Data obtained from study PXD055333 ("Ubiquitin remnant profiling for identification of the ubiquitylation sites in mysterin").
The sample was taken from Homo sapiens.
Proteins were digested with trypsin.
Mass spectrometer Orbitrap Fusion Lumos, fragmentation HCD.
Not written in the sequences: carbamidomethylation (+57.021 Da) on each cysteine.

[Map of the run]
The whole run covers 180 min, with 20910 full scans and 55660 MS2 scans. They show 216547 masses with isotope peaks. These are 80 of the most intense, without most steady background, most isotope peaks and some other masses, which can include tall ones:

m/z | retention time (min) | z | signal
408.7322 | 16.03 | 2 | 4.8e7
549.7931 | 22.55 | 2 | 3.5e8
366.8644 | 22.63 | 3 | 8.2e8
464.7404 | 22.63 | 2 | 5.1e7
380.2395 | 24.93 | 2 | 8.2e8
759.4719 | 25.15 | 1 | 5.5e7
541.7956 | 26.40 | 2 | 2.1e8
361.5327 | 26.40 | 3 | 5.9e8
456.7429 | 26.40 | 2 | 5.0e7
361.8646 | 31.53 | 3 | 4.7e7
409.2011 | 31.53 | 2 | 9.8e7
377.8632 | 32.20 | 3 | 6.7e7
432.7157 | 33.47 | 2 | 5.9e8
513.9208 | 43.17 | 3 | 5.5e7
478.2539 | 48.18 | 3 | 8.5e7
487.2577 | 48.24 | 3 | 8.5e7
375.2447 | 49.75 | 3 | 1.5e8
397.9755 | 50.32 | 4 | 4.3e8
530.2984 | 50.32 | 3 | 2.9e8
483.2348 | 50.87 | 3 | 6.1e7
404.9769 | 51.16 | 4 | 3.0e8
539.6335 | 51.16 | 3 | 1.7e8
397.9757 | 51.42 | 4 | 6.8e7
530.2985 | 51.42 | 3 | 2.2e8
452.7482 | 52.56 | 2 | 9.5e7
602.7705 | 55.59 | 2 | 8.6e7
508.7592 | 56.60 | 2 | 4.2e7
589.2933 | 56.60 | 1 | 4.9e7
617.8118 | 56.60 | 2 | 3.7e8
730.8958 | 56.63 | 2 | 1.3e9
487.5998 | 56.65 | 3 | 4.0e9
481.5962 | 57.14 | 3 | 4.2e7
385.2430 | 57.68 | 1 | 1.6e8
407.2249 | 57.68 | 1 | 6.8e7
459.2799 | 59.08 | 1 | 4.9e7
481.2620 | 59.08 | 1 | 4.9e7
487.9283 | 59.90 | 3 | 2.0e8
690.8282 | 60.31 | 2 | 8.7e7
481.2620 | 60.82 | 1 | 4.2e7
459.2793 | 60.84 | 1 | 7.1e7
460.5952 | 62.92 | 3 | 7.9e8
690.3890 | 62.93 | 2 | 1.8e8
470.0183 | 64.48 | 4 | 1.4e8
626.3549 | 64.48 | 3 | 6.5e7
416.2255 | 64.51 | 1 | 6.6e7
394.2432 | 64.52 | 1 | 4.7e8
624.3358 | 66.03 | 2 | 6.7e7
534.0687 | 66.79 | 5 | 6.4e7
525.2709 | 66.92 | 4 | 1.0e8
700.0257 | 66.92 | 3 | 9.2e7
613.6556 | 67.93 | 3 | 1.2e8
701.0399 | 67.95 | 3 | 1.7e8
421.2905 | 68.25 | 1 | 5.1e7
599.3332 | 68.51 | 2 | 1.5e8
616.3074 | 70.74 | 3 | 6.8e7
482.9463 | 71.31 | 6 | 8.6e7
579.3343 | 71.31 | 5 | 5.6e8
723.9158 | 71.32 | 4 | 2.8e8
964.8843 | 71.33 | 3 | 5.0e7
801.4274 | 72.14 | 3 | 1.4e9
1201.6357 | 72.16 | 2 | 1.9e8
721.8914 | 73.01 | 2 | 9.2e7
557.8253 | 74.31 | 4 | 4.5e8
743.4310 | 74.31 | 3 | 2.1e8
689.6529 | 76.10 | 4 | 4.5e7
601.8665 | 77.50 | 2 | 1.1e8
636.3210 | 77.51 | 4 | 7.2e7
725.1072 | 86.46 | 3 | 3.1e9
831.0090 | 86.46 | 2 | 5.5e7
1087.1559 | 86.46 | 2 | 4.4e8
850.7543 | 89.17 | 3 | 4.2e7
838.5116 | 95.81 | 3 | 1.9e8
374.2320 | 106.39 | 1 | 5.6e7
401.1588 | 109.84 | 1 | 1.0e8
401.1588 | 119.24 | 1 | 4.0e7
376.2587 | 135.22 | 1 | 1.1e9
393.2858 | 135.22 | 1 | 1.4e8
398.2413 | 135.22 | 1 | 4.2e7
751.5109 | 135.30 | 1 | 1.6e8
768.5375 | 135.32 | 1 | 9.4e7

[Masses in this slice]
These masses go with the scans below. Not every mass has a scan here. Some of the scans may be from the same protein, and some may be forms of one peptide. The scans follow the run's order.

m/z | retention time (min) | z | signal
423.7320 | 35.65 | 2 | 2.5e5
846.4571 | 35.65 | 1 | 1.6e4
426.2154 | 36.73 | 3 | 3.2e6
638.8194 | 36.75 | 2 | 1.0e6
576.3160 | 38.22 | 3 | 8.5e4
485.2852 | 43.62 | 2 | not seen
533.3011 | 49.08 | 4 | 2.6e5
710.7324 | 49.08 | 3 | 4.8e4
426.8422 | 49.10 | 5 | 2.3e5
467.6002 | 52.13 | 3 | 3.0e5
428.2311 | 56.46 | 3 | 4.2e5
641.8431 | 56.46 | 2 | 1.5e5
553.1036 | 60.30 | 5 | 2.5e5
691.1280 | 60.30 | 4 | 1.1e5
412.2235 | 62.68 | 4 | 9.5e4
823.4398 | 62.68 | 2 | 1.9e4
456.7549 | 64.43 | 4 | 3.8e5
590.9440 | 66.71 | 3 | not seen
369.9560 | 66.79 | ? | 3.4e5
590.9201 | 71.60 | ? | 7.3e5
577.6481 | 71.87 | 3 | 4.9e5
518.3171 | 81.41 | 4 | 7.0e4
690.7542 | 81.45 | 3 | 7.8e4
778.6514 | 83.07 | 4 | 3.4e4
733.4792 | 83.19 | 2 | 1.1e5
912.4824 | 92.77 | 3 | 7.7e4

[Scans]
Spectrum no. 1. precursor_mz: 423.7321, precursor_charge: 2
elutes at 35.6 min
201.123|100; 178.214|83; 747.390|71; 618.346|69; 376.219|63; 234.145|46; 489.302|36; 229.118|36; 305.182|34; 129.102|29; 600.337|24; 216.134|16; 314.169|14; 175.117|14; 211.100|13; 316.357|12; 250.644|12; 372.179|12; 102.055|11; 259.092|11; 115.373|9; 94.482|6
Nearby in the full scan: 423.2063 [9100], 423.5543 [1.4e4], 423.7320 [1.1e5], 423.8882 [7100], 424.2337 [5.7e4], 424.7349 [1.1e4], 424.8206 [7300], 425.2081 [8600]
Marked peaks: imm(E) at 102.055 | y1-H2O at 129.102 | a2 at 201.123 | y2-H2O at 216.134 | b2 at 229.118 | y2 at 234.145 | int(EE) at 259.092 | y3 at 305.182 | int(EIA) at 314.169 | int(EEI) at 372.179 | y4 at 376.219 | y5 at 489.302 | y6-H2O at 600.337 | y6 at 618.346 | y7 at 747.390
Ranked matches:
1. VEEIAASK	0.99
Source protein: Large ribosomal subunit protein eL20 (RPL18A, Q02543)

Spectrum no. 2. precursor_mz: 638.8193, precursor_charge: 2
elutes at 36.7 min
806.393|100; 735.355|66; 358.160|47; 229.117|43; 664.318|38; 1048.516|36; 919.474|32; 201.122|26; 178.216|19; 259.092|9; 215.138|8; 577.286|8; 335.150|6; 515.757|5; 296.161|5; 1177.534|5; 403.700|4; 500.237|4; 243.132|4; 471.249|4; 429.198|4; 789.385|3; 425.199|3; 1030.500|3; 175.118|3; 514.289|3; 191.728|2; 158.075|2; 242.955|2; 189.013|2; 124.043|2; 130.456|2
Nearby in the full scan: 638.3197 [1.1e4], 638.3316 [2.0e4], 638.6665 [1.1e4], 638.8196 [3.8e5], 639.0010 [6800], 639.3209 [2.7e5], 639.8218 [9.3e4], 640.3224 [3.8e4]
Against scan 1, the neutral mass is about 430.17 Da heavier. Shared peaks include scan 1's b2. Shifted by that mass: scan 1's y2 to 664.318 (y4 here), y3 to 735.355 (y5 here), y4 to 806.393 (y6 here), y5 to 919.474 (y7 here), y6 to 1048.516 (y8 here).
Marked peaks: y1 at 175.118 | a2 at 201.122 | int(EI-CO) at 215.138 | b2 at 229.117 | int(EI) at 243.132 | int(EE) at 259.092 | y2 at 335.150 | b3 at 358.160 | y6 2+ at 403.700 | b4 at 471.249 | y8-H2O 2+ at 515.757 | y3 at 577.286 | y4 at 664.318 | y5 at 735.355 | y6 at 806.393 | y7 at 919.474 | y8-H2O at 1030.500 | y8 at 1048.516
Ranked matches:
1. VEEIAASK(gg)CR	0.99
Source protein: Large ribosomal subunit protein eL20 (RPL18A, Q02543)

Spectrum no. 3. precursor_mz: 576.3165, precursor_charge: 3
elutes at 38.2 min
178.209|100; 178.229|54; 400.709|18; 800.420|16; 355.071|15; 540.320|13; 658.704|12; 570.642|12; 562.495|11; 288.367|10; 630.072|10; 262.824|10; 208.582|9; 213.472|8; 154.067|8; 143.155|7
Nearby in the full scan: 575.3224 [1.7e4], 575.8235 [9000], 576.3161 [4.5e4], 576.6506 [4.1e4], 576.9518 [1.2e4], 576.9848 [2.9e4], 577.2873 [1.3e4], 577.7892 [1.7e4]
Marked peaks: y7 2+ at 400.709 | p-NH3 3+ at 570.642 | y7 at 800.420
Ranked matches:
1. K(gg)LKEDKAPQVDVDK	0.35
2. KLKEDK(gg)APQVDVDK	0.15
3. KLK(gg)EDKAPQVDVDK	0.10
4. something else	0.40
Source protein: Glycine--tRNA ligase (GARS1, P41250), if the peptide is right

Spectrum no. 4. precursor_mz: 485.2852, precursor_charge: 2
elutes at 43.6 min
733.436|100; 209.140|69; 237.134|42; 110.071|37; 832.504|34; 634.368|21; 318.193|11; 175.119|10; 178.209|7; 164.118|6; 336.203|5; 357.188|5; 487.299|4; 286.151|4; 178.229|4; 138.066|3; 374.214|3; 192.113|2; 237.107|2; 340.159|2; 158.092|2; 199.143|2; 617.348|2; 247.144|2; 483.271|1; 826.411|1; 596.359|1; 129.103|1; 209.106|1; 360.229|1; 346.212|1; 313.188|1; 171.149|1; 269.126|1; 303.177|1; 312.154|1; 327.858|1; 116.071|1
Marked peaks: imm(H) at 110.071 | y1-NH3 at 158.092 | int(VV-CO) at 171.149 | y1 at 175.119 | int(VV) at 199.143 | a2 at 209.140 | b2 at 237.134 | int(VF) at 247.144 | y2-NH3 at 286.151 | y2 at 303.177 | int(IAQ) at 313.188 | b3-H2O at 318.193 | b3 at 336.203 | int(VVF) at 346.212 | y3-NH3 at 357.188 | int(VFI) at 360.229 | y3 at 374.214 | b4 at 483.271 | y4 at 487.299 | b5 at 596.359 | y5 at 634.368 | y6 at 733.436 | y7 at 832.504
Ranked matches:
1. HVVFIAQR	0.99
Source protein: Small ribosomal subunit protein eS7 (RPS7, P62081)

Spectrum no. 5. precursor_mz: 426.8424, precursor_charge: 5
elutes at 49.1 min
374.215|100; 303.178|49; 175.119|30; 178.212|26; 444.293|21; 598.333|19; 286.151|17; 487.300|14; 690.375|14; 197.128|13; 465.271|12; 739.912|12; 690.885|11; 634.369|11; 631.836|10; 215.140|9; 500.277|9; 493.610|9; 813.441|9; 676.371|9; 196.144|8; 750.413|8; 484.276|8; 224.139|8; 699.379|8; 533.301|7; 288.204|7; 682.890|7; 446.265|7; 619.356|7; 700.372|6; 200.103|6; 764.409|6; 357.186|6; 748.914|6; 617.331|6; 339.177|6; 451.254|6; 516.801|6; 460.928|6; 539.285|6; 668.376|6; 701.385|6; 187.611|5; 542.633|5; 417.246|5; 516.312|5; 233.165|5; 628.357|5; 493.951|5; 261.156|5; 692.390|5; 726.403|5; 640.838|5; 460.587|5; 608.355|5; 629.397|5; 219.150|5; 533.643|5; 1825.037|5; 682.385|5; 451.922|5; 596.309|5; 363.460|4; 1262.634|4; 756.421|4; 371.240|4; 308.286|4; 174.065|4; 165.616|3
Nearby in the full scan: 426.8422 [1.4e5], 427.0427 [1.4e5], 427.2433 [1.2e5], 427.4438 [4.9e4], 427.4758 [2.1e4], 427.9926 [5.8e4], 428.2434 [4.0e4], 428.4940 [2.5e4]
Marked peaks: y1 at 175.119 | y3 2+ at 187.611 | int(AQ) at 200.103 | a2 at 215.140 | y2-NH3 at 286.151 | y2 at 303.178 | y3-NH3 at 357.186 | int(K(gg)K) at 371.240 | y3 at 374.215 | y4 at 487.300 | p 4+ at 533.301 | b4-H2O at 596.309 | y5 at 634.369 | b10-H2O 2+ at 640.838 | b11-H2O 2+ at 690.375 | b11 2+ at 699.379 | b12-H2O 2+ at 739.912 | b12 2+ at 748.914 | b13-H2O 2+ at 813.441
Ranked matches:
1. ELEK(gg)KFSGKHVVFIAQR	0.40
2. ELEKKFSGK(gg)HVVFIAQR	0.30
3. ELEKK(gg)FSGKHVVFIAQR	0.20
Source protein: Small ribosomal subunit protein eS7 (RPS7, P62081)

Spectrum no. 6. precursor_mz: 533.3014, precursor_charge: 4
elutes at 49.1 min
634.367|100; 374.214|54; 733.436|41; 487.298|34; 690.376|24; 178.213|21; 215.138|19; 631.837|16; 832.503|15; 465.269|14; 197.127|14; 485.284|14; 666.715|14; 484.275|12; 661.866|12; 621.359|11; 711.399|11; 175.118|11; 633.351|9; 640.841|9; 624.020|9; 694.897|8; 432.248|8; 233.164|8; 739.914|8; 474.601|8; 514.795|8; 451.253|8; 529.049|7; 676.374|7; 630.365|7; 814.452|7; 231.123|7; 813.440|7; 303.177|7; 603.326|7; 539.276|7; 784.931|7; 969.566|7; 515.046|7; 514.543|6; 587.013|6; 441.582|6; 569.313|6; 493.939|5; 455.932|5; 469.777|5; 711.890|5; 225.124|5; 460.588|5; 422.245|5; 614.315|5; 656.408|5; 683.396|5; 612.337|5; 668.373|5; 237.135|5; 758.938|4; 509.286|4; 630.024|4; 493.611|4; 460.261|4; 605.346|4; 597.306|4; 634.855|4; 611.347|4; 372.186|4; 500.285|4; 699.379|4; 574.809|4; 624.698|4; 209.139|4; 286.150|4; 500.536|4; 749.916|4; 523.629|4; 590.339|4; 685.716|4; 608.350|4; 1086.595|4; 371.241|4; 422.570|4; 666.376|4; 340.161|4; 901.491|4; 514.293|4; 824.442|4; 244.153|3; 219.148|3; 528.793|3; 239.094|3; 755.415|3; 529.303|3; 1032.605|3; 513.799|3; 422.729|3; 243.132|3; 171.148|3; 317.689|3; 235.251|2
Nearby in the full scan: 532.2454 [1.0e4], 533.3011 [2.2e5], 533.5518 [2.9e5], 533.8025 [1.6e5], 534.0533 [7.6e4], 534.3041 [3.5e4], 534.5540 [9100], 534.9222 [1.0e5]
Relative to scan 4, this peptide measures about 1160.62 Da heavier. Recurring here: that scan's y1, y2, y3, y4, y5, y6 and y7.
Marked peaks: y1 at 175.118 | int(HV-CO) at 209.139 | a2 at 215.138 | b2-H2O at 225.124 | int(HV) at 237.135 | b2 at 243.132 | y4 2+ at 244.153 | y2-NH3 at 286.150 | y2 at 303.177 | y5 2+ at 317.689 | int(K(gg)K) at 371.241 | int(EK(gg)) at 372.186 | y3 at 374.214 | y8 2+ at 485.284 | y4 at 487.298 | int(EK(gg)K) at 500.285 | p-H2O 4+ at 528.793 | p-NH3 4+ at 529.049 | p-NH3 4+ iso1 at 529.303 | y14 3+ at 587.013 | b4 at 614.315 | y11 2+ at 621.359 | y15 3+ at 630.024 | y5 at 634.367 | b10-H2O 2+ at 640.841 | b11-H2O 2+ at 690.376 | y12 2+ at 694.897 | b11 2+ at 699.379 | y6 at 733.436 | b12-H2O 2+ at 739.914 | y13 2+ at 758.938 | b13-H2O 2+ at 813.440 | y7 at 832.503 | y8 at 969.566
Ranked matches:
1. ELEK(gg)KFSGKHVVFIAQR	0.95
Source protein: Small ribosomal subunit protein eS7 (RPS7, P62081)

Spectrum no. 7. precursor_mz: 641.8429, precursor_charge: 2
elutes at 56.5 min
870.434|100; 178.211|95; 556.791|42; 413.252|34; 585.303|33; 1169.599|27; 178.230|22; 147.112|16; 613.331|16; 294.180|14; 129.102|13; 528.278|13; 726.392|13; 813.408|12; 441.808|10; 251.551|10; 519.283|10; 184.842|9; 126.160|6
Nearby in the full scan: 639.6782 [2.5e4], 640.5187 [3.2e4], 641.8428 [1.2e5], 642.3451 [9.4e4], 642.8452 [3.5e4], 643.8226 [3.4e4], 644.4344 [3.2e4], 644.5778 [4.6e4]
Marked peaks: y1-H2O at 129.102 | y1 at 147.112 | y2 at 294.180 | b3 at 413.252 | y9 2+ at 556.791 | y10 2+ at 585.303 | y6 at 726.392 | y7 at 813.408 | y8 at 870.434 | y10 at 1169.599
Ranked matches:
1. IGK(gg)GSFGEVFK	0.99
Source protein: Serine/threonine-protein kinase 26 (STK26, Q9P289) (or a close relative)

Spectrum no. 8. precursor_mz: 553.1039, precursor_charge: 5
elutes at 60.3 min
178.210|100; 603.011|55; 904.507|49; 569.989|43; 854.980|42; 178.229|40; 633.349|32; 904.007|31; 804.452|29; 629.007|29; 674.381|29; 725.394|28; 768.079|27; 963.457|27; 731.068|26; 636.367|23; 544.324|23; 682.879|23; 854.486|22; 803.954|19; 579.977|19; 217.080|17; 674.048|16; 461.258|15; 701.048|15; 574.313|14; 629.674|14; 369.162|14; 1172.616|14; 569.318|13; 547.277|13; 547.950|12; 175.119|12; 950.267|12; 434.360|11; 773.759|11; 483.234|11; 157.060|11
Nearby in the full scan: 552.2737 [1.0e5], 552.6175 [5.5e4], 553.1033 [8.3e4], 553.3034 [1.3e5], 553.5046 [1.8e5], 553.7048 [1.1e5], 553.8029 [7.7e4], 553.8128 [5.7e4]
Marked peaks: y1 at 175.119 | y10 2+ at 569.318 | y14 3+ at 569.989 | y15 3+ at 603.011 | y11 2+ at 633.349 | y18 3+ at 674.048 | y12-NH3 2+ at 674.381 | y12 2+ at 682.879 | y20 3+ at 731.068 | y22 3+ at 773.759 | y13 2+ at 803.954 | y13 2+ iso1 at 804.452 | y14 2+ at 854.486 | y14 2+ iso1 at 854.980 | y15 2+ at 904.007 | y15 2+ iso1 at 904.507
Ranked matches:
1. ISELGAGNGGVVTK(gg)VQHRPSGLIMAR	0.90
Source protein: Dual specificity mitogen-activated protein kinase kinase 2 (MAP2K2, P36507)

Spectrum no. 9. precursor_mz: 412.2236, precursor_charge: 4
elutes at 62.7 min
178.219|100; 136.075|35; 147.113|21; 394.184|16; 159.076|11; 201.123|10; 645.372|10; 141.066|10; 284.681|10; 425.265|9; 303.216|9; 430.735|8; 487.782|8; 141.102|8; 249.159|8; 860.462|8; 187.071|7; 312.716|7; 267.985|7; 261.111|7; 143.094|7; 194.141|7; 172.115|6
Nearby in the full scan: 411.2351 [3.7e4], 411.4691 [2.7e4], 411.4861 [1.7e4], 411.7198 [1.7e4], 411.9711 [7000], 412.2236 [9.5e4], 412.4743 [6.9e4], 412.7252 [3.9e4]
Marked peaks: y1 at 147.113 | a2 at 159.076 | b2 at 187.071 | y7 2+ at 430.735 | y5 at 645.372 | y7 at 860.462
Ranked matches:
1. ADLK(gg)MLTNHTFIK	0.90
Source protein: Dual specificity mitogen-activated protein kinase kinase 2 (MAP2K2, P36507)

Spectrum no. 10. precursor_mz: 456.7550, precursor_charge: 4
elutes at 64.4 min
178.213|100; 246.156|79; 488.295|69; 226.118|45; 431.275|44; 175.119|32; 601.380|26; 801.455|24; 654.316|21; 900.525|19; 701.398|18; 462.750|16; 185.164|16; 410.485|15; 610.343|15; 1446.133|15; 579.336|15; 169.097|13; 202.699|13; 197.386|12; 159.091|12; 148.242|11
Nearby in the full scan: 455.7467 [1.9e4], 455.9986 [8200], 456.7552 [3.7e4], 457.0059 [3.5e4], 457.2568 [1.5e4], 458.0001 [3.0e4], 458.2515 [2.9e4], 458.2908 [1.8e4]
Marked peaks: b2 at 169.097 | y1 at 175.119 | int(PQ) at 226.118 | y2 at 246.156 | y3 at 488.295 | y4 at 601.380 | y6 at 801.455 | y7 at 900.525
Ranked matches:
1. APQVDVDKAVAELK(gg)AR	0.90
Source protein: Glycine--tRNA ligase (GARS1, P41250)

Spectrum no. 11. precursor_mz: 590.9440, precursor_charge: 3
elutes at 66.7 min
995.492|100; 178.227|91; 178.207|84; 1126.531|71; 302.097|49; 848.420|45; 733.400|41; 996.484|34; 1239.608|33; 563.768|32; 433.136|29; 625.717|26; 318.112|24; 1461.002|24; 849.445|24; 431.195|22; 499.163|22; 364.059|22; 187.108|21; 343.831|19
Marked peaks: a2 at 187.108 | int(DDA) at 302.097 | int(DAM) at 318.112 | int(DAML) at 431.195 | int(DDAM) at 433.136 | y8 2+ at 563.768 | y5 at 733.400 | y6 at 848.420 | y7 at 995.492 | y8 at 1126.531 | y9 at 1239.608
Ranked matches:
1. VDDAMLMFDK(gg)TTNR	0.90
Source protein: RNA-binding protein Musashi homolog 1 (MSI1, O43347)

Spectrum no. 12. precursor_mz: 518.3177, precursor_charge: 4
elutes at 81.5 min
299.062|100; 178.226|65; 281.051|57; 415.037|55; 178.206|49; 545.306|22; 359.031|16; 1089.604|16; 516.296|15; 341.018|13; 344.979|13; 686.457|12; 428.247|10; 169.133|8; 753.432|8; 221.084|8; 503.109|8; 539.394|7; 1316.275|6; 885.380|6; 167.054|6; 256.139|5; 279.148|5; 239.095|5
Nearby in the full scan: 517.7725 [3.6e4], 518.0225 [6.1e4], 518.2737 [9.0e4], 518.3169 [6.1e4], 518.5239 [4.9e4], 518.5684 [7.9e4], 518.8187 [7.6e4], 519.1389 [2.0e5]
Marked peaks: b5 at 539.394 | y8 2+ at 545.306 | b6 at 686.457 | y8 at 1089.604
Ranked matches:
1. KAIIIFVPVPQLKSFQK(gg)	0.30
2. KAIIIFVPVPQLK(gg)SFQK	0.25
3. something else	0.45
Source protein: Small ribosomal subunit protein eS7 (RPS7, P62081), if the peptide is right

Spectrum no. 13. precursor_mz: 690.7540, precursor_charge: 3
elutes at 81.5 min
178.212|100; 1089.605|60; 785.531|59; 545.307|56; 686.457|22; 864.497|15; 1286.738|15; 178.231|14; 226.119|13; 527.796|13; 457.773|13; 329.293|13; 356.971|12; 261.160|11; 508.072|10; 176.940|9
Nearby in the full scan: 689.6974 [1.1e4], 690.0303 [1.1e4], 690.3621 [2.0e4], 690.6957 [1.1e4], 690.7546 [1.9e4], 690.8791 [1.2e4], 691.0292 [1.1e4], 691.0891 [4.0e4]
Marked peaks: int(PQ) at 226.119 | int(IF) at 261.160 | y8 2+ at 545.307 | b6 at 686.457 | b7 at 785.531 | y6 at 864.497 | y8 at 1089.605
Ranked matches:
1. KAIIIFVPVPQLK(gg)SFQK	0.45
2. KAIIIFVPVPQLKSFQK(gg)	0.45
Source protein: Small ribosomal subunit protein eS7 (RPS7, P62081)

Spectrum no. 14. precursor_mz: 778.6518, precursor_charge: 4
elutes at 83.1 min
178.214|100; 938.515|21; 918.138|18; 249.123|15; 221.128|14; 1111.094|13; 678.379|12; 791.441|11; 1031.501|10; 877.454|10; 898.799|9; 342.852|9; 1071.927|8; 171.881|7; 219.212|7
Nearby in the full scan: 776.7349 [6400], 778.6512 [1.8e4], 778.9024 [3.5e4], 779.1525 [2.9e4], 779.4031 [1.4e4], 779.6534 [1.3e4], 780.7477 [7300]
Marked peaks: a2 at 221.128 | b2 at 249.123 | y5 at 791.441 | y6 at 938.515 | y18 2+ at 1111.094
Ranked matches:
1. TFIGPGGNM(ox)PGYLRPETAQGIFLNFK(gg)R	0.60
2. something else	0.40
Source protein: Glycine--tRNA ligase (GARS1, P41250), if the peptide is right

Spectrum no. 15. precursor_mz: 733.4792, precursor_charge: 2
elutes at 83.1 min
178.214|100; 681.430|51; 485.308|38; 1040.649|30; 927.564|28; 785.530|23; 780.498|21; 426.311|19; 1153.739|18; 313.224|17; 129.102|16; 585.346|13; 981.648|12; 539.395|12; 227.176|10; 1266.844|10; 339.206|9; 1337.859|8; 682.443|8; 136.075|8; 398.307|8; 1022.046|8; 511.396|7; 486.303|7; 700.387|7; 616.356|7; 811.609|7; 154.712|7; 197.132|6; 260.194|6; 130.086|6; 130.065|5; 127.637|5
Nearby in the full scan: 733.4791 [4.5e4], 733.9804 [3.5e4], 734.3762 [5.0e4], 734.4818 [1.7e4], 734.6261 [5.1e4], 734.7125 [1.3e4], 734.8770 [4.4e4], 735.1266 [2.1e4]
Marked peaks: y1-H2O at 129.102 | y1-NH3 at 130.086 | int(II) at 227.176 | y2 at 260.194 | b3 at 313.224 | int(PQL) at 339.206 | b4 at 426.311 | y4 at 485.308 | a5 at 511.396 | b5 at 539.395 | y6 at 681.430 | y7 at 780.498 | b7 at 785.530 | y8 at 927.564 | b9 at 981.648 | y9 at 1040.649 | y10 at 1153.739 | y12 at 1337.859
Ranked matches:
1. KAIIIFVPVPQLK	0.99
Source protein: Small ribosomal subunit protein eS7 (RPS7, P62081)

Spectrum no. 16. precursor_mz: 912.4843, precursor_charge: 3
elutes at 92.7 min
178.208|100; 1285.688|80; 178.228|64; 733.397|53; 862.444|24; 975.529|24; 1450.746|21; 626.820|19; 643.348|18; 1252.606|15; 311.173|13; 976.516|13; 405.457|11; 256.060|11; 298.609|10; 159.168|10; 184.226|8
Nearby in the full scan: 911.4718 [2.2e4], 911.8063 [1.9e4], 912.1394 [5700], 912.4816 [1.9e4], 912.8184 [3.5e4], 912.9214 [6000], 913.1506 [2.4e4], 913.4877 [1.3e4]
Marked peaks: int(VPN) at 311.173 | b9 2+ at 626.820 | y12 2+ at 643.348 | y7 at 733.397 | y8 at 862.444 | y9 at 975.529 | b7-H2O at 976.516 | b9 at 1252.606 | y12 at 1285.688 | b11 at 1450.746
Ranked matches:
1. FQK(gg)TLYVEEVVPNVIEPSFGLGR	0.60
2. something else	0.40
Source protein: Glycine--tRNA ligase (GARS1, P41250), if the peptide is right

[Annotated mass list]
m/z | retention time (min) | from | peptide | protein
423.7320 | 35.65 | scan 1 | VEEIAASK | RPL18A
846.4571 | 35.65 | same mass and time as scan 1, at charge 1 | VEEIAASK | RPL18A
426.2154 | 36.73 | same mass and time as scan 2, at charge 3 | VEEIAASK(gg)CR | RPL18A
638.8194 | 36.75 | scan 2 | VEEIAASK(gg)CR | RPL18A
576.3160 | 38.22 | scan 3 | K(gg)LKEDKAPQVDVDK (only a guess) | GARS1, if the peptide is right
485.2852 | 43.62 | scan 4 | HVVFIAQR | RPS7
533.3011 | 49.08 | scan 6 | ELEK(gg)KFSGKHVVFIAQR | RPS7
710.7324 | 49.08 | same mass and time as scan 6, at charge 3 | ELEK(gg)KFSGKHVVFIAQR | RPS7
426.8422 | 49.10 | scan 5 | ELEK(gg)KFSGKHVVFIAQR (site uncertain) | RPS7
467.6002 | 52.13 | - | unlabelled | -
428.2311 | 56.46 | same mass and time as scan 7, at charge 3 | IGK(gg)GSFGEVFK | STK26 (or a close relative)
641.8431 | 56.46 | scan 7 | IGK(gg)GSFGEVFK | STK26 (or a close relative)
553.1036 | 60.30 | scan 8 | ISELGAGNGGVVTK(gg)VQHRPSGLIMAR | MAP2K2
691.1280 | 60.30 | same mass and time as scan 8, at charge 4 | ISELGAGNGGVVTK(gg)VQHRPSGLIMAR | MAP2K2
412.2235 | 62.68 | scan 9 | ADLK(gg)MLTNHTFIK | MAP2K2
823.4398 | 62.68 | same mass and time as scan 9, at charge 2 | ADLK(gg)MLTNHTFIK | MAP2K2
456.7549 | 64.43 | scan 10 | APQVDVDKAVAELK(gg)AR | GARS1
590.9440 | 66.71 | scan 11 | VDDAMLMFDK(gg)TTNR | MSI1
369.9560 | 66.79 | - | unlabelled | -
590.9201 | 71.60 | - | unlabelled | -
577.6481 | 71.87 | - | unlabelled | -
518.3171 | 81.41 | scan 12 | KAIIIFVPVPQLKSFQK(gg) (only a guess) | RPS7, if the peptide is right
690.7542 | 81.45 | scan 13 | KAIIIFVPVPQLK(gg)SFQK (site uncertain) | RPS7
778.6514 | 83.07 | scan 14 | TFIGPGGNM(ox)PGYLRPETAQGIFLNFK(gg)R (uncertain) | GARS1, if the peptide is right
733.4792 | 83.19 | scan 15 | KAIIIFVPVPQLK | RPS7
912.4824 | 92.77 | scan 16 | FQK(gg)TLYVEEVVPNVIEPSFGLGR (uncertain) | GARS1, if the peptide is right

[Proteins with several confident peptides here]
- Scans 1 and 2: 2 peptides of Large ribosomal subunit protein eL20 (RPL18A, Q02543). These scans cover residues 129-138 of its 176 residues.
- Scans 4, 5, 6, 13 and 15: 4 peptides of Small ribosomal subunit protein eS7 (RPS7, P62081). These scans cover residues 58-74 and 82-98 of its 194 residues. Scan 12 may belong here too.
- Scans 8 and 9: 2 peptides of Dual specificity mitogen-activated protein kinase kinase 2 (MAP2K2, P36507). These scans cover residues 75-100 and 358-370 of its 400 residues.